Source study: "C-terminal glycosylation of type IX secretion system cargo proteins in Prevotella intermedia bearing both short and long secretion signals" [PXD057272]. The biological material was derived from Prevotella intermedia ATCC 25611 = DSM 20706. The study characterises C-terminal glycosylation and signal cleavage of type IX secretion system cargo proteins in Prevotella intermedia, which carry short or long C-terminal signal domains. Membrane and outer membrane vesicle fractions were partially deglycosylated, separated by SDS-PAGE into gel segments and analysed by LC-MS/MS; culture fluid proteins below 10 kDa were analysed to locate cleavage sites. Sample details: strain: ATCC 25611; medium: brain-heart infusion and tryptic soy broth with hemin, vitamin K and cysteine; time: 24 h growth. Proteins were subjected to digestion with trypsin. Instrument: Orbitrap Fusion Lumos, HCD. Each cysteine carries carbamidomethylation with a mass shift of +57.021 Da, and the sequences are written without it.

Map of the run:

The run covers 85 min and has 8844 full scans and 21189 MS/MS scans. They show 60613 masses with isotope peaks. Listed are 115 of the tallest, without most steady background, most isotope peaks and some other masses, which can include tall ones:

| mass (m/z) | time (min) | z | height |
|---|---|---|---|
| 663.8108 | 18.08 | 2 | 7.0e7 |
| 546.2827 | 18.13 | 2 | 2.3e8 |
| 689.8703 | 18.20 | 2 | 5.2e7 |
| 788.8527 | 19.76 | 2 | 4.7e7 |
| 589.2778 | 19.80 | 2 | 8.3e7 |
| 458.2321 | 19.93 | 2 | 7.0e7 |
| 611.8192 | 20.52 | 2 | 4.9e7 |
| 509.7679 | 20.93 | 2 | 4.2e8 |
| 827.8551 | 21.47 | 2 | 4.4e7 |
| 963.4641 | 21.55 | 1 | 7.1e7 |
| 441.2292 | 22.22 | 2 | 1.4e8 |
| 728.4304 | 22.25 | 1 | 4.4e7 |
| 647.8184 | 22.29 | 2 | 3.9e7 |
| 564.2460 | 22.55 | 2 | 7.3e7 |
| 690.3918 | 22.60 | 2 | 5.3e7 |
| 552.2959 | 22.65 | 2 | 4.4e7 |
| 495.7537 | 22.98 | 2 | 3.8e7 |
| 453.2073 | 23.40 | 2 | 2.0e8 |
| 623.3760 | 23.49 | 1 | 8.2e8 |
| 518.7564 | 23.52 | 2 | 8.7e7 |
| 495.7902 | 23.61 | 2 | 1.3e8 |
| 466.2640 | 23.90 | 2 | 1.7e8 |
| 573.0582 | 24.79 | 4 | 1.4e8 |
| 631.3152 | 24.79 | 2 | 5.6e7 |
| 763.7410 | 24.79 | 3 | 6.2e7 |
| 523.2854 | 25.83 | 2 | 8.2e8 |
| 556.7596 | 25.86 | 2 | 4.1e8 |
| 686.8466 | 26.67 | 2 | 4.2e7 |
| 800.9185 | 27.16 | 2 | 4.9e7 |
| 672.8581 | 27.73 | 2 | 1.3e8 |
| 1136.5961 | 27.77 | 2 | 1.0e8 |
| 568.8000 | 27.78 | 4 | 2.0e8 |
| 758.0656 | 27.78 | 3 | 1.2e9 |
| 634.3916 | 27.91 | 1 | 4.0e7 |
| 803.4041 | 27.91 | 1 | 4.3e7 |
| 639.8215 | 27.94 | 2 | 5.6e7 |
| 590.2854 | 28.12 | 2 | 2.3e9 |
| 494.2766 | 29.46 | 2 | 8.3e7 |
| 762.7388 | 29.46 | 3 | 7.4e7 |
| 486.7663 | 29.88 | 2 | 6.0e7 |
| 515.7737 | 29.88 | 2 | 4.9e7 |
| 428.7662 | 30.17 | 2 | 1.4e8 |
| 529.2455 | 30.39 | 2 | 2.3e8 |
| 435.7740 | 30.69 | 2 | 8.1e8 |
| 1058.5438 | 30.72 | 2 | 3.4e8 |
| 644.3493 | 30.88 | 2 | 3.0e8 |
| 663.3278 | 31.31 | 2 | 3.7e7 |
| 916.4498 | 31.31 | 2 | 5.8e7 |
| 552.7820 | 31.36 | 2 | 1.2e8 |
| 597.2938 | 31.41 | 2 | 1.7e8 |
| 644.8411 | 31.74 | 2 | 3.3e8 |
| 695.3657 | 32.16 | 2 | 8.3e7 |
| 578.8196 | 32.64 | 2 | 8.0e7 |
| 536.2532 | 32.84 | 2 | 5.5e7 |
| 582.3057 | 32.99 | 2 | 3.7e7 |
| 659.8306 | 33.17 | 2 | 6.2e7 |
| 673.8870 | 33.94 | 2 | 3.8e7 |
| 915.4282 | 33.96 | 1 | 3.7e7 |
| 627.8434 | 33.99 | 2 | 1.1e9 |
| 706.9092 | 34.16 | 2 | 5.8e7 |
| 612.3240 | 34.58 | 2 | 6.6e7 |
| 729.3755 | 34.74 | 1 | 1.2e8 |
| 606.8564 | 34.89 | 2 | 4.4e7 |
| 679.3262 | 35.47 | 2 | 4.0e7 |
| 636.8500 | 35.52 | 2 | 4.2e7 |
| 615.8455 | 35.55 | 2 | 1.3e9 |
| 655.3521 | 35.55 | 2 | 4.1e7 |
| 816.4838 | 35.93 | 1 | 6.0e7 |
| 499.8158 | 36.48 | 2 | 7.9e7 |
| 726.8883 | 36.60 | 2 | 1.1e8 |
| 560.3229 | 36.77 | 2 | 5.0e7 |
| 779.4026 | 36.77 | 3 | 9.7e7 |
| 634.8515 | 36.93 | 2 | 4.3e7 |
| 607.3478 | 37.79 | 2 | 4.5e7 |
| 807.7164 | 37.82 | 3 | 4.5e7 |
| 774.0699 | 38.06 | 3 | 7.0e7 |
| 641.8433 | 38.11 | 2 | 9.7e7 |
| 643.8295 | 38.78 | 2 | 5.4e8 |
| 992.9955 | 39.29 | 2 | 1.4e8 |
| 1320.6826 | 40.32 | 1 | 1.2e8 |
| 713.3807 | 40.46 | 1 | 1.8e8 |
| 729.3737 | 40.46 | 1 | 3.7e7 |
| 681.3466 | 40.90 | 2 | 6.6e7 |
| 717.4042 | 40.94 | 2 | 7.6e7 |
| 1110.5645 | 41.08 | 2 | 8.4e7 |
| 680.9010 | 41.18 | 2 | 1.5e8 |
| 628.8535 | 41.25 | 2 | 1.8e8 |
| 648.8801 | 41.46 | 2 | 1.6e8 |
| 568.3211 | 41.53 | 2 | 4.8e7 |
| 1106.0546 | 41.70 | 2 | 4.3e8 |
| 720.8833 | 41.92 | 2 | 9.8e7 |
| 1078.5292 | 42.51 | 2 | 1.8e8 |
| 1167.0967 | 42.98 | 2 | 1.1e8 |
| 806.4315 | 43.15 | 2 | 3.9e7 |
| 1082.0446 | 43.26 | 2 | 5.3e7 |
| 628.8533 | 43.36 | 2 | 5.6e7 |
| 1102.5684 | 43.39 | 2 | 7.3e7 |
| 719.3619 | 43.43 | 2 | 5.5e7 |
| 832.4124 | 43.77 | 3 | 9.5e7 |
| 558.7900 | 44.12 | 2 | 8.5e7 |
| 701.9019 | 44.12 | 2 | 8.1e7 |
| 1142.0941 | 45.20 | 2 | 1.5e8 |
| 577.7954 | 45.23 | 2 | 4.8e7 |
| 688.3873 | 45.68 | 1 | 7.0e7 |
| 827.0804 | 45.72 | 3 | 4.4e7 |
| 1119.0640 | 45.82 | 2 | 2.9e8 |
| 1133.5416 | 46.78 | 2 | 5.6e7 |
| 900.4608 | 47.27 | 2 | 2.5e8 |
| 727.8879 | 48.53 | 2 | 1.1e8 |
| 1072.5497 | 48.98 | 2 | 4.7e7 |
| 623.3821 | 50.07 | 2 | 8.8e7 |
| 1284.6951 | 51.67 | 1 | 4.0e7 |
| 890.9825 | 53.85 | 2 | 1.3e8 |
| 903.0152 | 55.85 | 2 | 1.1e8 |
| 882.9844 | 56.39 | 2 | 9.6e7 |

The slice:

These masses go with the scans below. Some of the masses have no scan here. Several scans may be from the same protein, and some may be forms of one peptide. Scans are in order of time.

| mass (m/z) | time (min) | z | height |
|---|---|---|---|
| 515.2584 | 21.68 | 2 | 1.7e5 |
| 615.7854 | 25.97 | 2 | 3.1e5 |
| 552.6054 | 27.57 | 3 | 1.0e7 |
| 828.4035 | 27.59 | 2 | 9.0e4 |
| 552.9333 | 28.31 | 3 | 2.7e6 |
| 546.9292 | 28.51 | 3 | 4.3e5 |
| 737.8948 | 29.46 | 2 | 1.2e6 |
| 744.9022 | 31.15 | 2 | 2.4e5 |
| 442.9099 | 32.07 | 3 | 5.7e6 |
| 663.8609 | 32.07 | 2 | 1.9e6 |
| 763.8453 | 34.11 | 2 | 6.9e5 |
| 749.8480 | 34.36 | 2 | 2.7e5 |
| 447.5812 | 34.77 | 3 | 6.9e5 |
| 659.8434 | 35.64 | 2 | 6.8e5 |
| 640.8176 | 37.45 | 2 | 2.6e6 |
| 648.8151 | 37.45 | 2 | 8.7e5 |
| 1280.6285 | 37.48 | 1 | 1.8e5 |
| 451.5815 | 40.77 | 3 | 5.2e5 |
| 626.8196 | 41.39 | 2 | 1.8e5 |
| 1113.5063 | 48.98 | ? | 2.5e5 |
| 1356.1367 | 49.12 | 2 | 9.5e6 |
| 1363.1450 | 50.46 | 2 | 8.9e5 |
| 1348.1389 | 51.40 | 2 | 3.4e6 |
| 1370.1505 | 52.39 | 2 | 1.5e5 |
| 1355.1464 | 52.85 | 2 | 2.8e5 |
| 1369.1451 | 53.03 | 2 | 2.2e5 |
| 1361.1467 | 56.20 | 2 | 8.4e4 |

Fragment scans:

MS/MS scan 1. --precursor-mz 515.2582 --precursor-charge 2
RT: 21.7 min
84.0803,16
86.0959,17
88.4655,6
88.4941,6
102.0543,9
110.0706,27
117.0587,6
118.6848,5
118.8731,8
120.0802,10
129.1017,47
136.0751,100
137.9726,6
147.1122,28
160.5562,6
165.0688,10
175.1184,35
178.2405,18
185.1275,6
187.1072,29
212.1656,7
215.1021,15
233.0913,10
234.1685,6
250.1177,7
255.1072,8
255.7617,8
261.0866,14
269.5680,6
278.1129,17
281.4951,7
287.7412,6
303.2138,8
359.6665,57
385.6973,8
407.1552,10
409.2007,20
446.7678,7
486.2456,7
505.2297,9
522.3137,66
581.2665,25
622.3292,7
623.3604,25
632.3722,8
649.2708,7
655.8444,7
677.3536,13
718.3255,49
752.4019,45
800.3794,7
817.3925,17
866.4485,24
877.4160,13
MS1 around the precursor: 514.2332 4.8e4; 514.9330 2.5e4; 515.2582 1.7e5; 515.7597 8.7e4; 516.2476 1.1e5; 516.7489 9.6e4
Proposed sequence: YNETPLHR (prob. 99%)
Fragment ions: imm L/I = 86.10, imm E = 102.05, imm H = 110.07, imm Y = 136.08, y1 = 175.12, a2 = 250.12, b2-NH3 = 261.09, b2 = 278.11, b3 = 407.16, y4 = 522.31, y5 = 623.36, y6 = 752.40, y7 = 866.45

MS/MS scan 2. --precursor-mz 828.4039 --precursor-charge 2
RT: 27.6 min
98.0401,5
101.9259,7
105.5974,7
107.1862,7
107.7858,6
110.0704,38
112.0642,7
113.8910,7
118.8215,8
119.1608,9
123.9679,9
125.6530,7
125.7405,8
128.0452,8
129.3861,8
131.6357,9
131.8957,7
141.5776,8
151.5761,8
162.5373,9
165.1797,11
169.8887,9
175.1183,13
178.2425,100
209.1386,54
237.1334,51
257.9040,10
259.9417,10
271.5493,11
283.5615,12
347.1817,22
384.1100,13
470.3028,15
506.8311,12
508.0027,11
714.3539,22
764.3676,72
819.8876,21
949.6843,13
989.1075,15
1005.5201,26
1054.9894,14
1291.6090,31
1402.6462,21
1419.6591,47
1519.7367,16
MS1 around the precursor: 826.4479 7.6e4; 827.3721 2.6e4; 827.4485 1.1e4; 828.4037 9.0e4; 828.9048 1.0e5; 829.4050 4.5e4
Proposed sequence: HVQNGDYNGVLFHR (prob. 90%)
Fragment ions: imm H = 110.07, y1 = 175.12, a2 = 209.14, b2 = 237.13, b3-H2O = 347.18, precursor-NH3 2+ = 819.89, y8 = 1005.52, y11 = 1291.61, y12-NH3 = 1402.65, y12 = 1419.66

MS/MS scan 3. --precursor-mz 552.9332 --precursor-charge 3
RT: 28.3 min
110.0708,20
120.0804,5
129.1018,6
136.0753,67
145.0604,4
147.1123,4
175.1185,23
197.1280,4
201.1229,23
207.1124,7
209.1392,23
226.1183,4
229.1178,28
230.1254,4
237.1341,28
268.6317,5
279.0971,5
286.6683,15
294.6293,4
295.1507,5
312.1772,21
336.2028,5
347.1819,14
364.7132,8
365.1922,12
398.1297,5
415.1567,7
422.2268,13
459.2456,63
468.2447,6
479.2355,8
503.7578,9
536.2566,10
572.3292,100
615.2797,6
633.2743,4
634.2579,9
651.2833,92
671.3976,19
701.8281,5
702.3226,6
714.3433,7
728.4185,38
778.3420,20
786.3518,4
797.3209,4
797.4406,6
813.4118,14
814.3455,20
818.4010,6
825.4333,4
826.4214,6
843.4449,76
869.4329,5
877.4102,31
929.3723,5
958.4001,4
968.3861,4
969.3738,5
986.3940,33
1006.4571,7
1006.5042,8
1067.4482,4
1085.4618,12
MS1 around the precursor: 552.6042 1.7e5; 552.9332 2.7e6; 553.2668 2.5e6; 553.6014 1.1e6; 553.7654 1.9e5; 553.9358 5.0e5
Compared with scan 2, the neutral mass is about 0.98 Da heavier. Recurring here: scan 2's b2 and y1. Moved by the same mass: scan 2's y8 to 1006.50.
Proposed sequence: HVQNGDYN(deam)GVLFHR (prob. 99%)
Fragment ions: imm H = 110.07, imm F = 120.08, imm Y = 136.08, y1 = 175.12, a2 = 209.14, y3 2+ = 230.13, b2 = 237.13, b5 2+ = 268.63, int. DY = 279.10, y4 2+ = 286.67, y2-NH3 = 295.15, y2 = 312.18, y5 2+ = 336.20, b3-H2O = 347.18, y6 2+ = 364.71, b3 = 365.19, int. QNGD = 415.16, y7 2+ = 422.23, y3 = 459.25, b4 = 479.24, y8 2+ = 503.76, b5 = 536.26, y4 = 572.33, b6-H2O = 633.27, b6-NH3 = 634.26, b6 = 651.28, y5 = 671.40, y12-H2O 2+ = 701.83, y12-NH3 2+ = 702.32, y6 = 728.42, a7 = 786.35, b7-NH3 = 797.32, b7 = 814.35, y7-NH3 = 826.42, y7 = 843.44, b8 = 929.37, a9 = 958.40, b9-H2O = 968.39, b9-NH3 = 969.37, b9 = 986.39, y8 = 1006.50, b10-H2O = 1067.45, b10 = 1085.46

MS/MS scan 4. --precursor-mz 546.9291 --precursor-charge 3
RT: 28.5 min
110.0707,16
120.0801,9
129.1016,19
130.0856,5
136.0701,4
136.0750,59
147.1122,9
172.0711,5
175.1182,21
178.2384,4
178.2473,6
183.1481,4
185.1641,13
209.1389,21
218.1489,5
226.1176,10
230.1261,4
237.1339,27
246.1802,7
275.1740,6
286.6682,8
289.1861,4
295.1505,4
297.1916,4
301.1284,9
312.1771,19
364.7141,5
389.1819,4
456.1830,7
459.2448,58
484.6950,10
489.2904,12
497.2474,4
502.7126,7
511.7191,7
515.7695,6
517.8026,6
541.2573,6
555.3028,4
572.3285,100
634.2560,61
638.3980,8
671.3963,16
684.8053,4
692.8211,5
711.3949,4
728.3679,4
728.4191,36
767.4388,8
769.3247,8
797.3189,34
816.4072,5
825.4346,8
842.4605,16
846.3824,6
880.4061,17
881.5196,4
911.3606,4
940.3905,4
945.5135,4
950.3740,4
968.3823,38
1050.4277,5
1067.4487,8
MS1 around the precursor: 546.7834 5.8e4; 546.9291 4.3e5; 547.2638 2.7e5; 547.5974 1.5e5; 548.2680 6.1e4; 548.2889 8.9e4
Proposed sequence: HVQN(-nh3)GDYNGVLFHR (prob. 45%); HVQ(-nh3)NGDYNGVLFHR (prob. 25%); something unlisted (prob. 30%)
The fragments leave the site open.
Fragment ions under the best match: imm H = 110.07, imm F = 120.08, imm Y = 136.08, int. NG = 172.07, y1 = 175.12, a2 = 209.14, y3 2+ = 230.13, b2 = 237.13, y4 2+ = 286.67, y2-NH3 = 295.15, y2 = 312.18, y6 2+ = 364.71, b8 2+ = 456.18, y3 = 459.24, b9 2+ = 484.70, precursor-NH3 3+ = 541.26, y4-NH3 = 555.30, y4 = 572.33, b6 = 634.26, y5 = 671.40, y12-H2O 2+ = 692.82, y6-NH3 = 711.39, y6 = 728.42, a7 = 769.32, b7 = 797.32, y7-NH3 = 825.43, y7 = 842.46, b8 = 911.36, a9 = 940.39, b9-H2O = 950.37, b9 = 968.38, b10-NH3 = 1050.43, b10 = 1067.45

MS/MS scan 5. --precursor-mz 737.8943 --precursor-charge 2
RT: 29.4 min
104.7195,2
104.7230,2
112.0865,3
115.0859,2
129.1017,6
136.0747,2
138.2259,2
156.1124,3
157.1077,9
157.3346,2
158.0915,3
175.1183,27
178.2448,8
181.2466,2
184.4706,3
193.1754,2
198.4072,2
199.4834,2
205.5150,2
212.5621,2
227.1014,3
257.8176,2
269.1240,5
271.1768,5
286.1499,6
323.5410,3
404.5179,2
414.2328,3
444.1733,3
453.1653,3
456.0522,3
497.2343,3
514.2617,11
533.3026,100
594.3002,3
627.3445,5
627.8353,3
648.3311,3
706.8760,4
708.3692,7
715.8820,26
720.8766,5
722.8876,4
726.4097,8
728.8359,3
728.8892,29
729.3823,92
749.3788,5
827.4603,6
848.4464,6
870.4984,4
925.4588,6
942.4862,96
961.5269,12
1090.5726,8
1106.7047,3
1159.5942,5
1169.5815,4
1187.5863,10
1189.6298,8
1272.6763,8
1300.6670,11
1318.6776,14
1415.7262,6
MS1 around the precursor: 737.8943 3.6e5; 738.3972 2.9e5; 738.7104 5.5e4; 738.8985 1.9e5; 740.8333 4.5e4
Proposed sequence: REVELVTDSGTIR (prob. 99%)
Fragment ions: imm R-NH3 = 112.09, y1-H2O = 157.11, y1-NH3 = 158.09, y1 = 175.12, b2-NH3 = 269.12, y2-NH3 = 271.18, b2 = 286.15, b7 2+ = 414.23, b4-NH3 = 497.23, b4 = 514.26, y5 = 533.30, b11 2+ = 594.30, b5 = 627.34, y6 = 648.33, b6 = 726.41, precursor-H2O 2+ = 728.89, precursor-NH3 2+ = 729.38, y7 = 749.38, b7 = 827.46, y8 = 848.45, b8-NH3 = 925.46, b8 = 942.49, y9 = 961.53, y10 = 1090.57, a11 = 1159.59, b11-H2O = 1169.58, b11 = 1187.59, y11 = 1189.63, a12 = 1272.68, b12 = 1300.67, y12 = 1318.68

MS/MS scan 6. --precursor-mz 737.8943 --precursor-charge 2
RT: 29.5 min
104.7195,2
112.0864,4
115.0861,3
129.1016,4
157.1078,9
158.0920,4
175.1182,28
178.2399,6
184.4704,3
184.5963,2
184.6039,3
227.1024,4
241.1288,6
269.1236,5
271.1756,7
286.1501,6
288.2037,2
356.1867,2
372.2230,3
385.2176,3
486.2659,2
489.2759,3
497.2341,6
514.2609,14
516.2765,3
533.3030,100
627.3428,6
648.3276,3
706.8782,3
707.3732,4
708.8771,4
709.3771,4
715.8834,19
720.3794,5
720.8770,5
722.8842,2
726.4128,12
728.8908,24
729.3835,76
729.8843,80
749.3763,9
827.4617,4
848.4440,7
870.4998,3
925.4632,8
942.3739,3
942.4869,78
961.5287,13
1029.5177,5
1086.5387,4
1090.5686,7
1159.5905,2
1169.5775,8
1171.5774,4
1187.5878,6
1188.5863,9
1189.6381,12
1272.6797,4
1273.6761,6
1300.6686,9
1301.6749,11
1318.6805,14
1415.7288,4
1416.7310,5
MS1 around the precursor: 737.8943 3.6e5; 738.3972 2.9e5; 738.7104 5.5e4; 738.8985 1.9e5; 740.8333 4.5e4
The same precursor as scan 5 and at about the same time. Shared peaks include scan 5's y5, y6, y7, y8, y9, y10, y11 and y12.
Proposed sequence: REVELVTDSGTIR (prob. 99%)
Fragment ions: imm R-NH3 = 112.09, y1-H2O = 157.11, y1-NH3 = 158.09, y1 = 175.12, b2-NH3 = 269.12, y2-NH3 = 271.18, b2 = 286.15, y2 = 288.20, y3-NH3 = 372.22, b3 = 385.22, a4 = 486.27, b4-NH3 = 497.23, b4 = 514.26, y5-NH3 = 516.28, y5 = 533.30, b5 = 627.34, y6 = 648.33, b6 = 726.41, precursor-H2O 2+ = 728.89, precursor-NH3 2+ = 729.38, precursor-NH3 2+ M+1 = 729.88, y7 = 749.38, b7 = 827.46, y8 = 848.44, b8-NH3 = 925.46, b8 = 942.49, y9 = 961.53, b9 = 1029.52, b10 = 1086.54, y10 = 1090.57, a11 = 1159.59, b11-H2O = 1169.58, b11 = 1187.59, y11 = 1189.64, a12 = 1272.68, a12 M+1 = 1273.68, b12 = 1300.67, b12 M+1 = 1301.67, y12 = 1318.68

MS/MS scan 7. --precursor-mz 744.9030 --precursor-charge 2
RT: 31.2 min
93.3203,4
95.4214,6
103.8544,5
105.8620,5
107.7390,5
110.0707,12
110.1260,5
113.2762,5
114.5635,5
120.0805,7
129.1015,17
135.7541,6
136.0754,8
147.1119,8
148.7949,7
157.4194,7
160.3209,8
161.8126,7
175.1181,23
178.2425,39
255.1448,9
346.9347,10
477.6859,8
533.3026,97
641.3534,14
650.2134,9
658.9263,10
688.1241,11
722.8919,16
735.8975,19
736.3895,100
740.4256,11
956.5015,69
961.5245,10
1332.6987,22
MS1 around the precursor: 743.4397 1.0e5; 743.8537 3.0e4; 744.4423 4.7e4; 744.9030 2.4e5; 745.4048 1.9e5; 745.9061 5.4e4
Proposed sequence: RE(me)VELVTDSGTIR (prob. 45%); REVE(me)LVTDSGTIR (prob. 45%)
The fragments leave the site open.
Fragment ions under the best match: y1 = 175.12, y5 = 533.30, b5 = 641.35, precursor-H2O 2+ = 735.90, precursor-NH3 2+ = 736.39, b6 = 740.43, b8 = 956.50, y9 = 961.52, y12 = 1332.70

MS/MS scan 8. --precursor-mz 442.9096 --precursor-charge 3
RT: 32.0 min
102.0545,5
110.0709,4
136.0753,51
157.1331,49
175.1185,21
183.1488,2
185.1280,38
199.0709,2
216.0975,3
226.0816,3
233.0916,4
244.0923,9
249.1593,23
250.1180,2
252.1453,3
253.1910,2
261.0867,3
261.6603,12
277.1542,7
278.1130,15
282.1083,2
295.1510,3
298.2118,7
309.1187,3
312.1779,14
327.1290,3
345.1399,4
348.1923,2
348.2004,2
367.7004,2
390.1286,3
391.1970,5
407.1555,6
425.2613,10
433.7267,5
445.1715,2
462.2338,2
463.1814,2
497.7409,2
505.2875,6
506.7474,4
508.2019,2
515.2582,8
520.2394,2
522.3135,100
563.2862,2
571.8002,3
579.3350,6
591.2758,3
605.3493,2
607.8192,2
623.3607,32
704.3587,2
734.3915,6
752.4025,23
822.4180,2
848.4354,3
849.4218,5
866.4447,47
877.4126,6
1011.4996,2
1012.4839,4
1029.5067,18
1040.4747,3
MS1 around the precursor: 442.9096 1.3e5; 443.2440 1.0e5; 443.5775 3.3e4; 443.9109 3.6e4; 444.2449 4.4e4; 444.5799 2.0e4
Relative to scan 1, this peptide measures about 297.21 Da heavier. The peaks in common include scan 1's y1, y4, y5, y6 and y7. Moved by the same mass: scan 1's b3 to 704.36 (b6 here).
Proposed sequence: IALYNETPLHR (prob. 99%)
Fragment ions: imm E = 102.05, imm H = 110.07, imm Y = 136.08, a2 = 157.13, y1 = 175.12, b2 = 185.13, int. NE-CO = 216.10, int. NE-H2O = 226.08, int. NE = 244.09, int. LY-CO = 249.16, int. YN-CO = 250.12, y4 2+ = 261.66, int. LY = 277.15, int. YN = 278.11, y2-NH3 = 295.15, b3 = 298.21, y2 = 312.18, int. NET-H2O = 327.13, int. NET = 345.14, int. ALY = 348.19, int. PLH = 348.20, y6-H2O 2+ = 367.70, int. LYN = 391.20, int. YNE = 407.16, y3 = 425.26, y7 2+ = 433.73, int. ALYN = 462.23, y4-NH3 = 505.29, y8-NH3 2+ = 506.75, int. YNET = 508.20, y8 2+ = 515.26, int. LYNE = 520.24, y4 = 522.31, y9-NH3 2+ = 563.29, y9 2+ = 571.80, y5-H2O = 605.35, y5 = 623.36, b6 = 704.36, y6-H2O = 734.39, y6 = 752.40, y7-H2O = 848.44, y7-NH3 = 849.42, y7 = 866.44, y8-H2O = 1011.50, y8-NH3 = 1012.48, y8 = 1029.51

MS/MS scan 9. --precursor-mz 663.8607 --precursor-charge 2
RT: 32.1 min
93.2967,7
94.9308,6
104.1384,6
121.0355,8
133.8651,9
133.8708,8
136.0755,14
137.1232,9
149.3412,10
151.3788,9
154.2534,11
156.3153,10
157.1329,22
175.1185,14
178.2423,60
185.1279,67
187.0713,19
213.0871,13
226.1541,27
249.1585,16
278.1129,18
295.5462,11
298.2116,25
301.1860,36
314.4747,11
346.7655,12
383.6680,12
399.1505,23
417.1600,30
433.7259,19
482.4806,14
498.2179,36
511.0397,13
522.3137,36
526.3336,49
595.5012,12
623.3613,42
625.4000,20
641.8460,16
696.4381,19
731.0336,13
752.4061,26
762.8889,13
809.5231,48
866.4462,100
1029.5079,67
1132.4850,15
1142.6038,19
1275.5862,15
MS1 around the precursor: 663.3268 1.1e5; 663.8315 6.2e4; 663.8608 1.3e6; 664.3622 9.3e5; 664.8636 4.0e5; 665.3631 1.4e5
Same neutral mass as scan 8, at another charge and at about the same time. The peaks in common include scan 8's b3, y1, y4, y5, y6, y7, y7 2+ and y8.
Proposed sequence: IALYNETPLHR (prob. 99%)
Fragment ions: imm Y = 136.08, a2 = 157.13, y1 = 175.12, b2 = 185.13, int. YN = 278.11, b3 = 298.21, y7 2+ = 433.73, y4 = 522.31, y5 = 623.36, y6 = 752.41, y7 = 866.45, y8 = 1029.51
Probably mixed in: DAETVIAVPKPGK, 2+, precursor 662.88. Ions: b2 = 187.07, y3 = 301.19, b4 = 417.16, y5 = 526.33, y6 = 625.40, y7 = 696.44, y8 = 809.52

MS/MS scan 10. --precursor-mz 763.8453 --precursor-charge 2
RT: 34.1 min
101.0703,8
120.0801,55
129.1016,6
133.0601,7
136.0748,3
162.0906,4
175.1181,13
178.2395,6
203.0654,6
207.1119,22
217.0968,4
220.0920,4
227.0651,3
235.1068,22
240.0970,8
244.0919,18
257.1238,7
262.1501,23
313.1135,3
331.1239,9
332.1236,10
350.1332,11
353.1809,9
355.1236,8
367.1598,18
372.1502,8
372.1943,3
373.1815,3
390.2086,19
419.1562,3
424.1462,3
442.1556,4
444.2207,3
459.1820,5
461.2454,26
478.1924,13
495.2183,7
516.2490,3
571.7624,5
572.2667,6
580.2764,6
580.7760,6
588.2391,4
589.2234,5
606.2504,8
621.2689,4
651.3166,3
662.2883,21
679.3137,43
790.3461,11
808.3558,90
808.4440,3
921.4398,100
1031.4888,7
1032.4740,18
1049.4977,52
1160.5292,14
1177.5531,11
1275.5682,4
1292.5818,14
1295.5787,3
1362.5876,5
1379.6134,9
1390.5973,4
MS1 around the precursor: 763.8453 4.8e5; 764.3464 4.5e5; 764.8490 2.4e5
Proposed sequence: FSDQQLEW(diox)AQSR (prob. 90%)
Fragment ions: imm Q = 101.07, imm F = 120.08, y1 = 175.12, int. SD = 203.07, a2 = 207.11, b2-H2O = 217.10, b2 = 235.11, int. DQ = 244.09, int. QQ = 257.12, y2 = 262.15, int. SDQ-H2O = 313.11, int. SDQ = 331.12, b3-H2O = 332.12, b3 = 350.13, int. DQQ = 372.15, y3-H2O = 372.19, y3-NH3 = 373.18, y3 = 390.21, int. EW(diox)A = 419.16, y4-NH3 = 444.22, int. SDQQ = 459.18, y4 = 461.25, b4 = 478.19, y8-H2O 2+ = 516.25, y9-H2O 2+ = 580.28, y9-H2O 2+ M+1 = 580.78, b5-H2O = 588.24, b5-NH3 = 589.22, b5 = 606.25, y5-NH3 = 662.29, y5 = 679.31, y6-H2O = 790.35, y6 = 808.36, y7 = 921.44, y8-H2O = 1031.49, y8-NH3 = 1032.47, y8 = 1049.50, y9-NH3 = 1160.53, y9 = 1177.55, y10 = 1292.58, y11-NH3 = 1362.59, y11 = 1379.61

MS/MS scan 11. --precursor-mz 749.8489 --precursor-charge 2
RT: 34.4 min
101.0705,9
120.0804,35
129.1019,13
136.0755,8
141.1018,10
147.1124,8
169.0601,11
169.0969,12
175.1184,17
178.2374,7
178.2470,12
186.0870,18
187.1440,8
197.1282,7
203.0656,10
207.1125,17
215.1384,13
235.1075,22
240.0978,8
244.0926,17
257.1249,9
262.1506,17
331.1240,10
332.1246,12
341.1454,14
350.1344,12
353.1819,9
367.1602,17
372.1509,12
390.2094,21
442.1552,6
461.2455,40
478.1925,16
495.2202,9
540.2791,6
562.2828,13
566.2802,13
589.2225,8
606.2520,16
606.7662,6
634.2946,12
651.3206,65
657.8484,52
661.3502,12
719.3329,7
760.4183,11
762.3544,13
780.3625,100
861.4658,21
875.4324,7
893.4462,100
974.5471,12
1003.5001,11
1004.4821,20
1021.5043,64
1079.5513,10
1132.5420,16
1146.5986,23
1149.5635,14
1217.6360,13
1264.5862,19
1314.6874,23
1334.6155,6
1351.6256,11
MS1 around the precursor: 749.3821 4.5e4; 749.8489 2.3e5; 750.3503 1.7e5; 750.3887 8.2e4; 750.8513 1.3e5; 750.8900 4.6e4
Against scan 10, this peptide measures about 27.99 Da lighter. The peaks in common include scan 10's b2, b3, b4, b5, y1, y2, y3 and y4. Shifted by that mass: scan 10's y5 to 651.32, y6 to 780.36, y7 to 893.45, y8 to 1021.50, y9 to 1149.56.
Proposed sequence: FSDQQLEW(kyn)AQSR (prob. 90%)
Fragment ions: imm Q = 101.07, imm F = 120.08, y1 = 175.12, int. SD = 203.07, a2 = 207.11, b2 = 235.11, int. DQ = 244.09, int. QQ = 257.12, y2 = 262.15, int. SDQ = 331.12, b3-H2O = 332.12, b3 = 350.13, int. DQQ = 372.15, y3 = 390.21, y4 = 461.25, b4 = 478.19, y9-H2O 2+ = 566.28, b5-NH3 = 589.22, b5 = 606.25, y5-NH3 = 634.29, y5 = 651.32, b6 = 719.33, y6-H2O = 762.35, y6 = 780.36, y7-H2O = 875.43, y7 = 893.45, y8-H2O = 1003.50, y8-NH3 = 1004.48, y8 = 1021.50, y9-NH3 = 1132.54, y9 = 1149.56, y10 = 1264.59, y11 = 1351.63

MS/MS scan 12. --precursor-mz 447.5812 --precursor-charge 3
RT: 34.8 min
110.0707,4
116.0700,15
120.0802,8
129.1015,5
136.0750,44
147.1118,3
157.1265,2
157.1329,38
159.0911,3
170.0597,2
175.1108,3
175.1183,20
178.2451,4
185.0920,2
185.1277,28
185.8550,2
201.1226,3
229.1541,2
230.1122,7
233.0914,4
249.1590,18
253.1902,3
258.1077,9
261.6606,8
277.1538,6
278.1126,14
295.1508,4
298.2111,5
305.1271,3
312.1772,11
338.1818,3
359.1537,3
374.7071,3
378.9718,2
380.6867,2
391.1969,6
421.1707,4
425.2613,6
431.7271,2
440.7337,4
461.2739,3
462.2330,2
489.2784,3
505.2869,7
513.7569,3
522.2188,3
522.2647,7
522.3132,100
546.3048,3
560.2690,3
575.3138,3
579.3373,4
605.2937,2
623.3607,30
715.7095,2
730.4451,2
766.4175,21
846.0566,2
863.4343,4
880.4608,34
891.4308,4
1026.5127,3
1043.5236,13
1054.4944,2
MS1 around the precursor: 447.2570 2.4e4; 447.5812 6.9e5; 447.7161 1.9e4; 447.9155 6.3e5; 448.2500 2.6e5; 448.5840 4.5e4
Compared with scan 8, this peptide measures about 14.01 Da heavier. Shared peaks include that scan's b2, b3, y1, y2, y3, y4, y4 2+ and y5. Shifted by that mass, divided by the ion's charge: that scan's y6 to 766.42, y7 to 880.46, y7 2+ to 440.73, y8 to 1043.52, y8 2+ to 522.26.
Proposed sequence: IALYNE(me)TPLHR (prob. 90%)
Fragment ions: imm H = 110.07, imm Y = 136.08, a2 = 157.13, y1 = 175.12, b2 = 185.13, int. NE(me)-CO = 230.11, int. LY-CO = 249.16, int. NE(me) = 258.11, y4 2+ = 261.66, int. LY = 277.15, int. YN = 278.11, y2-NH3 = 295.15, b3 = 298.21, y2 = 312.18, int. NE(me)T = 359.15, y6-H2O 2+ = 374.71, int. LYN = 391.20, int. YNE(me) = 421.17, y3 = 425.26, y7-H2O 2+ = 431.73, y7 2+ = 440.73, b4 = 461.27, int. ALYN = 462.23, y4-NH3 = 505.29, y8-NH3 2+ = 513.76, int. YNE(me)T = 522.22, y8 2+ = 522.26, y4 = 522.31, b5 = 575.31, y5 = 623.36, y6 = 766.42, y7-NH3 = 863.43, y7 = 880.46, y8 = 1043.52

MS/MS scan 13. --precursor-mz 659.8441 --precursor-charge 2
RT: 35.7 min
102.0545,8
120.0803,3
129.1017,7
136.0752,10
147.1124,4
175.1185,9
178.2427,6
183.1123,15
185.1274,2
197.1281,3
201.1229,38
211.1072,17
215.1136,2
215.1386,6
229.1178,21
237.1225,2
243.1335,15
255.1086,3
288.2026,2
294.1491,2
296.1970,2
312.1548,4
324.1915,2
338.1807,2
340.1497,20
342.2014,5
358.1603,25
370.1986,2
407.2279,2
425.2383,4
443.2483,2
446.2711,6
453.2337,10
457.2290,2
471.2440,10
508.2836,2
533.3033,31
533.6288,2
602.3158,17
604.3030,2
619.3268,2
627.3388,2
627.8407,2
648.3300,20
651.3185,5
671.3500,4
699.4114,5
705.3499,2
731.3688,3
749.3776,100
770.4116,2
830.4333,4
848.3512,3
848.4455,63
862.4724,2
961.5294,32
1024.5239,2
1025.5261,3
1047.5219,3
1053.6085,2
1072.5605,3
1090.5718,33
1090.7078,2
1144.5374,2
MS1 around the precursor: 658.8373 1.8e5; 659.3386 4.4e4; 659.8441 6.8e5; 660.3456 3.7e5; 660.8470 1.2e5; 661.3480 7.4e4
Relative to scan 5, this peptide measures about 156.10 Da lighter. Recurring here: that scan's y1, y5, y6, y7, y8, y9 and y10. Moved by the same mass: scan 5's b4 to 358.16 (b3 here), b5 to 471.24 (b4 here).
Proposed sequence: EVELVTDSGTIR (prob. 99%)
Fragment ions: a1 = 102.05, y1 = 175.12, int. TI-H2O = 197.13, a2 = 201.12, b2-H2O = 211.11, int. TI = 215.14, b2 = 229.12, int. EL = 243.13, y2 = 288.20, int. VEL-H2O = 324.19, b3-H2O = 340.15, int. VEL = 342.20, b3 = 358.16, a4 = 443.25, y4 = 446.27, b4-H2O = 453.23, b4 = 471.24, y5 = 533.30, y6 = 648.33, y7-H2O = 731.37, y7 = 749.38, y8-H2O = 830.43, y8 = 848.45, y9 = 961.53, y10-H2O = 1072.56, y10 = 1090.57

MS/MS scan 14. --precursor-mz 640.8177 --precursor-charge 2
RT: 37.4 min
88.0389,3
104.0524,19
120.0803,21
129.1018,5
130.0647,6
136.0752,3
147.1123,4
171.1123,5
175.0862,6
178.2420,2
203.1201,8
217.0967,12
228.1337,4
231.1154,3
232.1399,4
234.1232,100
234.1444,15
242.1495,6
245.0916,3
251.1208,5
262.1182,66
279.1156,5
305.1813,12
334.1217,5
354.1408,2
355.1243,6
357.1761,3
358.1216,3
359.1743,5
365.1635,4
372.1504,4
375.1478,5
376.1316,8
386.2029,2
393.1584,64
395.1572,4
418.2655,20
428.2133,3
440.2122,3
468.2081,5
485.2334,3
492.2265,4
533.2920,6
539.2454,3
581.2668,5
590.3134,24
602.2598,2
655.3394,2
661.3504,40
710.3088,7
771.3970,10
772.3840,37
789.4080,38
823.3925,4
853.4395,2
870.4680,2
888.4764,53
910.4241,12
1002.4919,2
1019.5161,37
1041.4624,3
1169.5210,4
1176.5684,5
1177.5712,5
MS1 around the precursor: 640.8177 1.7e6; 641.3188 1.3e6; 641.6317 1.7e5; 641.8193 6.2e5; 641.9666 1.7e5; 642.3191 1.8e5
Proposed sequence: NFMVQAGDLASK (prob. 99%)
Fragment ions: imm D = 88.04, imm M = 104.05, imm F = 120.08, y1-H2O = 129.10, y1 = 147.11, int. MV-CO = 203.12, int. VQ = 228.13, int. MV = 231.12, a2 = 234.12, y2 = 234.14, b2-NH3 = 245.09, int. FM-CO = 251.12, b2 = 262.12, int. FM = 279.12, y3 = 305.18, int. AGDL = 357.18, int. MVQ = 359.17, a3 = 365.16, int. QAGD = 372.15, b3-H2O = 375.15, b3-NH3 = 376.13, y8-H2O 2+ = 386.20, b3 = 393.16, y4 = 418.27, b4 = 492.23, y5 = 533.29, y6 = 590.31, y7 = 661.35, y8-H2O = 771.40, y8-NH3 = 772.38, y8 = 789.41, y9-H2O = 870.47, y9 = 888.48, y10-NH3 = 1002.49, y10 = 1019.52
Probably mixed in: IGAMSLEAYDGR, 2+, precursor 641.81. Ions: b2 = 171.11, y2 = 232.14, b3 = 242.15, y5 = 581.27, y6 = 710.31, y7 = 823.39, y8 = 910.42, y9 = 1041.46, y11 = 1169.52

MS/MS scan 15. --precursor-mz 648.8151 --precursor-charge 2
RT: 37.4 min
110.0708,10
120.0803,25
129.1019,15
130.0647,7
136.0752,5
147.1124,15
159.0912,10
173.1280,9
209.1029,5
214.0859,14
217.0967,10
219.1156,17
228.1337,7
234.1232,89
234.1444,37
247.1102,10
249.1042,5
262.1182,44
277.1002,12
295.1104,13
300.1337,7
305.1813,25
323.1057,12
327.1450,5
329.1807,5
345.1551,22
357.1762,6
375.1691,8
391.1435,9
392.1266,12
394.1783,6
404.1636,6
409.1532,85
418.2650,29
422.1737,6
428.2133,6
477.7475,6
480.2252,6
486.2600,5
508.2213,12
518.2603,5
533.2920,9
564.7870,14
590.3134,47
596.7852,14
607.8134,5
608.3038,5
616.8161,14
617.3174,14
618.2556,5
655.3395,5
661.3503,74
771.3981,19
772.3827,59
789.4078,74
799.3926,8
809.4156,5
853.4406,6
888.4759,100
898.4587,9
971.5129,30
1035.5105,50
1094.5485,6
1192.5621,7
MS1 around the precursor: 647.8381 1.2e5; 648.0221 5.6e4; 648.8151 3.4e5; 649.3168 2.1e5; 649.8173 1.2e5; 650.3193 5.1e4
Against scan 14, the neutral mass is about 15.99 Da heavier. Recurring here: scan 14's y2, y3, y4, y5, y6, y7, y8 and y9. Moved by the same mass: scan 14's b3 to 409.15, b4 to 508.22, y10 to 1035.51.
Proposed sequence: NFM(ox)VQAGDLASK (prob. 99%)
Fragment ions: imm F = 120.08, y1-H2O = 129.10, y1 = 147.11, int. M(ox)V-CO = 219.12, int. VQ = 228.13, a2 = 234.12, y2 = 234.14, int. M(ox)V = 247.11, b2 = 262.12, int. FM(ox) = 295.11, y3 = 305.18, b3-CH4SO = 345.16, int. AGDL = 357.18, int. M(ox)VQ = 375.17, b3-H2O = 391.14, b3-NH3 = 392.13, int. FM(ox)V = 394.18, b3 = 409.15, y4 = 418.27, a4 = 480.23, y10-CH4SO 2+ = 486.26, b4 = 508.22, y10 2+ = 518.26, y5 = 533.29, y6 = 590.31, precursor-CH4SO 2+ = 616.82, precursor-CH4SO 2+ M+1 = 617.32, y7 = 661.35, y8-H2O = 771.40, y8-NH3 = 772.38, y8 = 789.41, y9 = 888.48, y10-CH4SO = 971.51, y10 = 1035.51

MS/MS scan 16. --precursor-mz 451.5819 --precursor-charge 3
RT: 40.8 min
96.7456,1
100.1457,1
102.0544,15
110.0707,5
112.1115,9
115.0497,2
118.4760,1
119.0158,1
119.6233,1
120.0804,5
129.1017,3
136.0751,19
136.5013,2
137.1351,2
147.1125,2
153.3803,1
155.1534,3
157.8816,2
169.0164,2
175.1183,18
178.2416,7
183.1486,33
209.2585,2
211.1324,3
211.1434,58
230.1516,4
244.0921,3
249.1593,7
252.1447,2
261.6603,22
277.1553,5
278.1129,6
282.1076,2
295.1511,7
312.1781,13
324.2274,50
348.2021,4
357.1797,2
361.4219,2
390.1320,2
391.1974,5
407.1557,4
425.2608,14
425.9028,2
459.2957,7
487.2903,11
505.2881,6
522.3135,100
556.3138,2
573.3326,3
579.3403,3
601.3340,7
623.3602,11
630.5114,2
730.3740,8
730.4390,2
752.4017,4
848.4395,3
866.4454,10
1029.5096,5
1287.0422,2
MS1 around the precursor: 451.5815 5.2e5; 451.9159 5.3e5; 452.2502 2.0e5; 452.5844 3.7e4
Relative to scan 8, this peptide measures about 26.02 Da heavier. Recurring here: scan 8's y2, y3, y4, y4 2+, y5, y6, y7 and y8. Moved by the same mass: that scan's b2 to 211.14, b3 to 324.23, b6 to 730.37.
Proposed sequence: (+26)-IALYNETPLHR (prob. 90%)
Fragment ions: imm E = 102.05, imm H = 110.07, a1 = 112.11, imm Y = 136.08, y1 = 175.12, a2 = 183.15, b2 = 211.14, int. NE = 244.09, int. LY-CO = 249.16, y4 2+ = 261.66, int. LY = 277.16, int. YN = 278.11, y2-NH3 = 295.15, y2 = 312.18, b3 = 324.23, int. PLH = 348.20, int. LYN = 391.20, int. YNE = 407.16, y3 = 425.26, a4 = 459.30, b4 = 487.29, y4-NH3 = 505.29, y4 = 522.31, b5 = 601.33, y5 = 623.36, b6 = 730.37, y6 = 752.40, y7-H2O = 848.44, y7 = 866.45, y8 = 1029.51

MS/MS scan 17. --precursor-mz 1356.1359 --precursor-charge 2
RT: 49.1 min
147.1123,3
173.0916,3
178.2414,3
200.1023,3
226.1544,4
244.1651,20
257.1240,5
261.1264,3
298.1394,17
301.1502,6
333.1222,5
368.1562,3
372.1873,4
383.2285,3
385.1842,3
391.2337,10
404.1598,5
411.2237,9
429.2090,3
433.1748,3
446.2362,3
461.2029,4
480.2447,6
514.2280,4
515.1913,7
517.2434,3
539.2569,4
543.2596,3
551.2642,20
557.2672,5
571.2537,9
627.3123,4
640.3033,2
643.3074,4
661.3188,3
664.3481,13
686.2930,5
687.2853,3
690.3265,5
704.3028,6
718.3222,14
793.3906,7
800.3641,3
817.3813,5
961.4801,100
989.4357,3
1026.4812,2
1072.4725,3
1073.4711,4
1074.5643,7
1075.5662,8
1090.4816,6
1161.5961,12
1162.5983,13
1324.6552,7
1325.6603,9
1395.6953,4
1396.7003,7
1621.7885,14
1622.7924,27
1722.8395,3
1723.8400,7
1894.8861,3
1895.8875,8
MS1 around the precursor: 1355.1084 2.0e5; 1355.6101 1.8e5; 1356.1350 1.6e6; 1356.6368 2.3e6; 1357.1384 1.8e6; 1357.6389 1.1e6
Proposed sequence: TAQAGQM(ox)LGDTPEAYSIPAEICFPK (prob. 99%)
Fragment ions: y1 = 147.11, b2 = 173.09, int. AQ = 200.10, y2-H2O = 226.15, y2 = 244.17, int. QAG = 257.12, int. M(ox)L = 261.13, int. PEA = 298.14, b3 = 301.15, int. GQM(ox) = 333.12, b4 = 372.19, int. QAGQ = 385.18, y3 = 391.23, int. AGQM(ox) = 404.16, int. IPAE = 411.22, b5 = 429.21, int. M(ox)LGD = 433.17, int. PEAY = 461.20, b6-H2O = 539.26, y4 = 551.26, b6 = 557.27, int. PAEIC = 571.25, b7-CH4SO = 640.30, int. PEAYSI = 661.32, y5 = 664.35, b7-H2O = 686.29, b7 = 704.30, int. PAEICF = 718.32, y6 = 793.39, b8-NH3 = 800.36, b8 = 817.38, y8 = 961.48, b10 = 989.44, b11-CH4SO = 1026.48, b11-H2O = 1072.47, y9 = 1074.56, y9 M+1 = 1075.57, b11 = 1090.48, y10 = 1161.60, y10 M+1 = 1162.60, y11 = 1324.66, y11 M+1 = 1325.66, y12 = 1395.70, y14 = 1621.79, y15 = 1722.84, y17 = 1894.89

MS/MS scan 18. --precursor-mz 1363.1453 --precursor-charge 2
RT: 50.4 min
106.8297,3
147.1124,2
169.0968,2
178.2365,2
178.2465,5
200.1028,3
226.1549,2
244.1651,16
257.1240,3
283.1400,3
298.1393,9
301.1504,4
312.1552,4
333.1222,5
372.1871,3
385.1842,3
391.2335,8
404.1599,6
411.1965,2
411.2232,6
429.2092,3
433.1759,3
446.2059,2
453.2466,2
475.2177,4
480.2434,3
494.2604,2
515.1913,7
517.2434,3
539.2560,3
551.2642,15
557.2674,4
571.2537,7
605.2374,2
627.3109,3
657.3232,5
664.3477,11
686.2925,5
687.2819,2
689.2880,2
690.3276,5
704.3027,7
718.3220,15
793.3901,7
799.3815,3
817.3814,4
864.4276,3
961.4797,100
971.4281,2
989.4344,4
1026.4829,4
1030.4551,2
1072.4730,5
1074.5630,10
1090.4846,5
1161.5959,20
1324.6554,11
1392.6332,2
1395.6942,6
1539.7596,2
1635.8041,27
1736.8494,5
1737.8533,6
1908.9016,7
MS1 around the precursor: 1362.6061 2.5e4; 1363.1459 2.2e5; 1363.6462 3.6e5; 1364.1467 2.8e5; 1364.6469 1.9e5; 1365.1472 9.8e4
Relative to scan 17, this peptide measures about 14.02 Da heavier. Recurring here: that scan's y4, y5, y6, y8, y9, y10, y11 and y12. Shifted by that mass: that scan's y14 to 1635.80, y15 to 1736.85, y17 to 1908.90.
Proposed sequence: TAQAGQM(ox)LGDTPE(me)AYSIPAEICFPK (prob. 90%)
Fragment ions: y1 = 147.11, int. PA = 169.10, int. AQ = 200.10, y2-H2O = 226.15, y2 = 244.17, int. QAG = 257.12, b3-H2O = 283.14, int. PAE = 298.14, b3 = 301.15, int. PE(me)A = 312.16, int. GQM(ox) = 333.12, b4 = 372.19, int. QAGQ = 385.18, y3 = 391.23, int. AGQM(ox) = 404.16, b5-H2O = 411.20, int. IPAE = 411.22, b5 = 429.21, int. M(ox)LGD = 433.18, int. GQM(ox)L = 446.21, int. PE(me)AY = 475.22, b6-H2O = 539.26, y4 = 551.26, b6 = 557.27, int. PAEIC = 571.25, y5 = 664.35, b7-H2O = 686.29, b7-NH3 = 687.28, b7 = 704.30, int. PAEICF = 718.32, y6 = 793.39, b8-H2O = 799.38, b8 = 817.38, y7 = 864.43, y8 = 961.48, b10-H2O = 971.43, b10 = 989.43, b11-CH4SO = 1026.48, b11-H2O = 1072.47, y9 = 1074.56, b11 = 1090.48, y10 = 1161.60, y11 = 1324.66, y12 = 1395.69, y14 = 1635.80, y15 = 1736.85, y15 M+1 = 1737.85, y17 = 1908.90

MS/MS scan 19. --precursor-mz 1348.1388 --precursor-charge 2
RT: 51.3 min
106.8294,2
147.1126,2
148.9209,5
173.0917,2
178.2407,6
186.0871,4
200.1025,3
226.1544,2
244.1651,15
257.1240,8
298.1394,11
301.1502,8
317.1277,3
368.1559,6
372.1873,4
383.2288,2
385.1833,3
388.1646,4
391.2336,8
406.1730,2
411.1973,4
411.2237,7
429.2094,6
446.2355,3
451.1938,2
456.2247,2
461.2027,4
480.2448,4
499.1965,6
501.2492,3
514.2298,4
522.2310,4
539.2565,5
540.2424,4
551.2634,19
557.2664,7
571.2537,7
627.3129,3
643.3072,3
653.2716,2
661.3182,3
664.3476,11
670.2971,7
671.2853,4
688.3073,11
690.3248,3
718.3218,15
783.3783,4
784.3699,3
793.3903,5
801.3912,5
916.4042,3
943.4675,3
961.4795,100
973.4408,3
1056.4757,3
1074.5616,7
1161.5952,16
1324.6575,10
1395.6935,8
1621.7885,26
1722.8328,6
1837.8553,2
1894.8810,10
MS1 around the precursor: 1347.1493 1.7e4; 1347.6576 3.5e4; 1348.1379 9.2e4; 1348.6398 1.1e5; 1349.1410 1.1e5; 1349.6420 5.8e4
Against scan 17, the neutral mass is about 15.99 Da lighter. Shared peaks include that scan's y8, y9, y10, y11, y12, y14, y15 and y17. Shifted by that mass: scan 17's b7 to 688.31, b8 to 801.39, b10 to 973.44.
Proposed sequence: TAQAGQMLGDTPEAYSIPAEICFPK (prob. 99%)
Fragment ions: y1 = 147.11, b2 = 173.09, int. GQ = 186.09, int. AQ = 200.10, y2-H2O = 226.15, y2 = 244.17, int. QAG = 257.12, int. PEA = 298.14, b3 = 301.15, int. GQM = 317.13, b4 = 372.19, int. QAGQ = 385.18, int. AGQM = 388.16, y3 = 391.23, b5-H2O = 411.20, int. IPAE = 411.22, b5 = 429.21, int. PEAY = 461.20, b6-H2O = 539.26, b6-NH3 = 540.24, y4 = 551.26, b6 = 557.27, int. PAEIC = 571.25, int. PEAYSI = 661.32, y5 = 664.35, b7-H2O = 670.30, b7-NH3 = 671.29, b7 = 688.31, int. PAEICF = 718.32, b8-H2O = 783.38, b8-NH3 = 784.37, y6 = 793.39, b8 = 801.39, y8-H2O = 943.47, y8 = 961.48, b10 = 973.44, b11-H2O = 1056.48, y9 = 1074.56, y10 = 1161.60, y11 = 1324.66, y12 = 1395.69, y14 = 1621.79, y15 = 1722.83, y16 = 1837.86, y17 = 1894.88

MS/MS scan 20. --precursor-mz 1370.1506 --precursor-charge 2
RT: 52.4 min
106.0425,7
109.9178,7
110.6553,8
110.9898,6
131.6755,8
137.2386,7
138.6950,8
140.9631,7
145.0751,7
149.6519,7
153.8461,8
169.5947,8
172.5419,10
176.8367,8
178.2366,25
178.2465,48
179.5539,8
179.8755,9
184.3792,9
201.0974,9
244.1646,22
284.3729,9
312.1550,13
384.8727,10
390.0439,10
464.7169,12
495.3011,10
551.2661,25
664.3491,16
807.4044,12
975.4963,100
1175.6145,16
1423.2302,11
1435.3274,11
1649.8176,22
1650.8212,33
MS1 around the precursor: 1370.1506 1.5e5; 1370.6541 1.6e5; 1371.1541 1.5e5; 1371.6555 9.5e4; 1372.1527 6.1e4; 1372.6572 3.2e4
Proposed sequence: TAQAGQM(ox)LGDTPE(me)AYSIPAE(me)ICFPK (prob. 35%); something unlisted (prob. 65%)
Fragment ions: y2 = 244.16, int. PE(me)A = 312.16, y4 = 551.27, y5 = 664.35, y6 = 807.40, y8 = 975.50, y10 = 1175.61, y14 = 1649.82, y14 M+1 = 1650.82

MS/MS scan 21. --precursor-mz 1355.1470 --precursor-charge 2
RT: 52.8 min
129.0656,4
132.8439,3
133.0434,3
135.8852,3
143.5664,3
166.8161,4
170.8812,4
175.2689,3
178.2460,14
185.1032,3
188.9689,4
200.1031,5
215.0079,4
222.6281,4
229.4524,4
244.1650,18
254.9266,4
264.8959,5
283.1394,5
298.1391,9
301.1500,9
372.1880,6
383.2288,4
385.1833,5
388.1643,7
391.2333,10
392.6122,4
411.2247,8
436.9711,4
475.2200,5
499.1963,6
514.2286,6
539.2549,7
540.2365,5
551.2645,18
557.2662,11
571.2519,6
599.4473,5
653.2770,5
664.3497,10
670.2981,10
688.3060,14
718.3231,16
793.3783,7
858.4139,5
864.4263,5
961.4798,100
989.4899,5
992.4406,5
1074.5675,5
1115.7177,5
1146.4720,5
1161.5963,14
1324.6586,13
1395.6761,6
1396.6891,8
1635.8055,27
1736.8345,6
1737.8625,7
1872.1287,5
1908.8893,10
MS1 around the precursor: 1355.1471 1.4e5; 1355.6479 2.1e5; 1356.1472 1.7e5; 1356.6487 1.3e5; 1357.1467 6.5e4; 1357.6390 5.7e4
Compared with scan 19, the neutral mass is about 14.02 Da heavier. Recurring here: scan 19's y2, y3, y4, y5, y8, y9, y10 and y11. Shifted by that mass: that scan's y14 to 1635.81, y17 to 1908.89.
Proposed sequence: TAQAGQMLGDTPE(me)AYSIPAEICFPK (prob. 85%); something unlisted (prob. 15%)
Fragment ions: int. AG = 129.07, imm C(cam) = 133.04, int. AQ = 200.10, y2 = 244.17, b3-H2O = 283.14, int. PAE = 298.14, b3 = 301.15, b4 = 372.19, int. QAGQ = 385.18, int. AGQM = 388.16, y3 = 391.23, int. IPAE = 411.22, int. PE(me)AY = 475.22, b6-H2O = 539.25, b6-NH3 = 540.24, y4 = 551.26, b6 = 557.27, int. PAEIC = 571.25, y5 = 664.35, b7-H2O = 670.30, b7 = 688.31, int. PAEICF = 718.32, b9 = 858.41, y7 = 864.43, y8 = 961.48, y9 = 1074.57, y10 = 1161.60, y11 = 1324.66, y14 = 1635.81, y17 = 1908.89

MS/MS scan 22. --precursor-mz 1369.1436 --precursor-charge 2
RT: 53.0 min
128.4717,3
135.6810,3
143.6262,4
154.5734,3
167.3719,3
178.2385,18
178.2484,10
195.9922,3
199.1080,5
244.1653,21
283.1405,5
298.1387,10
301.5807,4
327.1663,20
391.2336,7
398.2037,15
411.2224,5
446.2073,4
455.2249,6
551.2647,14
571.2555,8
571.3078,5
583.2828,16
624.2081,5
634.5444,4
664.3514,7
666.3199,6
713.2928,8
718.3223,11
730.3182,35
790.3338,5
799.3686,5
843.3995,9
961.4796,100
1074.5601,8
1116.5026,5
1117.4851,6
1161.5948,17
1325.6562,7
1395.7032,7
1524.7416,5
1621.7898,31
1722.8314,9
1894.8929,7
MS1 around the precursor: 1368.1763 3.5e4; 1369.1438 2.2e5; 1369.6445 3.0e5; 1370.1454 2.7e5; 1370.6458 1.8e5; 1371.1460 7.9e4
Relative to scan 17, this peptide measures about 26.02 Da heavier. Shared peaks include scan 17's y5, y8, y9, y10, y12, y14, y15 and y17. Shifted by that mass: scan 17's b2 to 199.11, b3 to 327.17, b4 to 398.20, b5 to 455.22, b6 to 583.28.
Proposed sequence: (+26)-TAQAGQM(ox)LGDTPEAYSIPAEICFPK (prob. 90%)
Fragment ions: b2 = 199.11, y2 = 244.17, int. PEA = 298.14, b3 = 327.17, y3 = 391.23, b4 = 398.20, int. IPAE = 411.22, int. GQM(ox)L = 446.21, b5 = 455.22, y4 = 551.26, int. PAEIC = 571.26, b6 = 583.28, y5 = 664.35, b7-CH4SO = 666.32, b7-NH3 = 713.29, int. PAEICF = 718.32, b7 = 730.32, b8 = 843.40, y8 = 961.48, y9 = 1074.56, b11 = 1116.50, y10 = 1161.59, y12 = 1395.70, y13 = 1524.74, y14 = 1621.79, y15 = 1722.83, y17 = 1894.89

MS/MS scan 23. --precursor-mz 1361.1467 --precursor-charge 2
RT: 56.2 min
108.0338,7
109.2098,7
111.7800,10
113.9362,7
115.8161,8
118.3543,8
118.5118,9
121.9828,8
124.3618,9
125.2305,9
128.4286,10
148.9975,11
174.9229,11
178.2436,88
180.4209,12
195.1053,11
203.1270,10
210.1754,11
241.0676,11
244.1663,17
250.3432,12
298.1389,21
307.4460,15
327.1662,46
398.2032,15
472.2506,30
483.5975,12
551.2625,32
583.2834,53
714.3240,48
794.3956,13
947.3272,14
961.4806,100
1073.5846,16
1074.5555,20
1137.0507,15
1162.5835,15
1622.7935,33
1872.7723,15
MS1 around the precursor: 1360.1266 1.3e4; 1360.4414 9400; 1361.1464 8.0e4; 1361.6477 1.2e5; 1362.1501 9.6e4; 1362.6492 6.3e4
Proposed sequence: (+26)-TAQAGQMLGDTPEAYSIPAEICFPK (prob. 40%); something unlisted (prob. 60%)
Fragment ions: y2 = 244.17, int. PEA = 298.14, b3 = 327.17, b4 = 398.20, y4 = 551.26, b6 = 583.28, b7 = 714.32, y8 = 961.48, y9 = 1074.56

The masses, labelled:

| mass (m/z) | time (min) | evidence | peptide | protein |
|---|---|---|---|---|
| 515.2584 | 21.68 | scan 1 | YNETPLHR | peptidylprolyl isomerase (A0A2M8TPZ3) |
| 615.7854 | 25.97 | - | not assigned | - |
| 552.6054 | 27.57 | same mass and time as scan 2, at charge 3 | HVQNGDYNGVLFHR | peptidylprolyl isomerase (A0A2M8TPZ3) |
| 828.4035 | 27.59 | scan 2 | HVQNGDYNGVLFHR | peptidylprolyl isomerase (A0A2M8TPZ3) |
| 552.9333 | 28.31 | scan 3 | HVQNGDYN(deam)GVLFHR | peptidylprolyl isomerase (A0A2M8TPZ3) |
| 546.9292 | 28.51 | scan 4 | HVQN(-nh3)GDYNGVLFHR (only a guess) | peptidylprolyl isomerase (A0A2M8TPZ3), if the peptide is right |
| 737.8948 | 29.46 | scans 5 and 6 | REVELVTDSGTIR | peptidylprolyl isomerase (A0A2M8TPZ3) |
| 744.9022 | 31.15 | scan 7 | RE(me)VELVTDSGTIR (site uncertain) | peptidylprolyl isomerase (A0A2M8TPZ3) |
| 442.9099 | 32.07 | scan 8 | IALYNETPLHR | peptidylprolyl isomerase (A0A2M8TPZ3) |
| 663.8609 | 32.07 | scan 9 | IALYNETPLHR | peptidylprolyl isomerase (A0A2M8TPZ3) |
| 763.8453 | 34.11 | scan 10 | FSDQQLEW(diox)AQSR | peptidylprolyl isomerase (A0A2M8TPZ3) |
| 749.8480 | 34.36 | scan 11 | FSDQQLEW(kyn)AQSR | peptidylprolyl isomerase (A0A2M8TPZ3) |
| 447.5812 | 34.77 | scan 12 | IALYNE(me)TPLHR | peptidylprolyl isomerase (A0A2M8TPZ3) |
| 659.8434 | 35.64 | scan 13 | EVELVTDSGTIR | peptidylprolyl isomerase (A0A2M8TPZ3) |
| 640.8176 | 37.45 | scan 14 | NFMVQAGDLASK | peptidylprolyl isomerase (A0A2M8TPZ3) |
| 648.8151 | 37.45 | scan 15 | NFM(ox)VQAGDLASK | peptidylprolyl isomerase (A0A2M8TPZ3) |
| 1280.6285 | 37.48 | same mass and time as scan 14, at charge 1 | NFMVQAGDLASK | peptidylprolyl isomerase (A0A2M8TPZ3) |
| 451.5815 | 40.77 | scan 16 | (+26)-IALYNETPLHR | peptidylprolyl isomerase (A0A2M8TPZ3) |
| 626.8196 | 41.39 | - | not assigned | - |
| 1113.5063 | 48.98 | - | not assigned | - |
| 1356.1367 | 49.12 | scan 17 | TAQAGQM(ox)LGDTPEAYSIPAEICFPK | peptidylprolyl isomerase (A0A2M8TPZ3) |
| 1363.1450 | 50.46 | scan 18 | TAQAGQM(ox)LGDTPE(me)AYSIPAEICFPK | peptidylprolyl isomerase (A0A2M8TPZ3) |
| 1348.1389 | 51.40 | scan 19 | TAQAGQMLGDTPEAYSIPAEICFPK | peptidylprolyl isomerase (A0A2M8TPZ3) |
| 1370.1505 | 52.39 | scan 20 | TAQAGQM(ox)LGDTPE(me)AYSIPAE(me)ICFPK (only a guess) | peptidylprolyl isomerase (A0A2M8TPZ3), if the peptide is right |
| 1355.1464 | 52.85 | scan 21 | TAQAGQMLGDTPE(me)AYSIPAEICFPK | peptidylprolyl isomerase (A0A2M8TPZ3) |
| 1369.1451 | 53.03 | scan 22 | (+26)-TAQAGQM(ox)LGDTPEAYSIPAEICFPK | peptidylprolyl isomerase (A0A2M8TPZ3) |
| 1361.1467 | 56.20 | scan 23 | (+26)-TAQAGQMLGDTPEAYSIPAEICFPK (only a guess) | peptidylprolyl isomerase (A0A2M8TPZ3), if the peptide is right |

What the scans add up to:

- Scans 1, 2, 3, 5, 6, 7, 8, 9, 10, 11, 12, 13, 14, 15, 16, 17, 18, 19, 21 and 22: 8 peptides of peptidylprolyl isomerase (CTM58_13345, A0A2M8TPZ3). These scans cover residues 25-48, 54-67, 71-107 and 143-154 of its 226 residues. Scans 4, 20 and 23 may belong here too.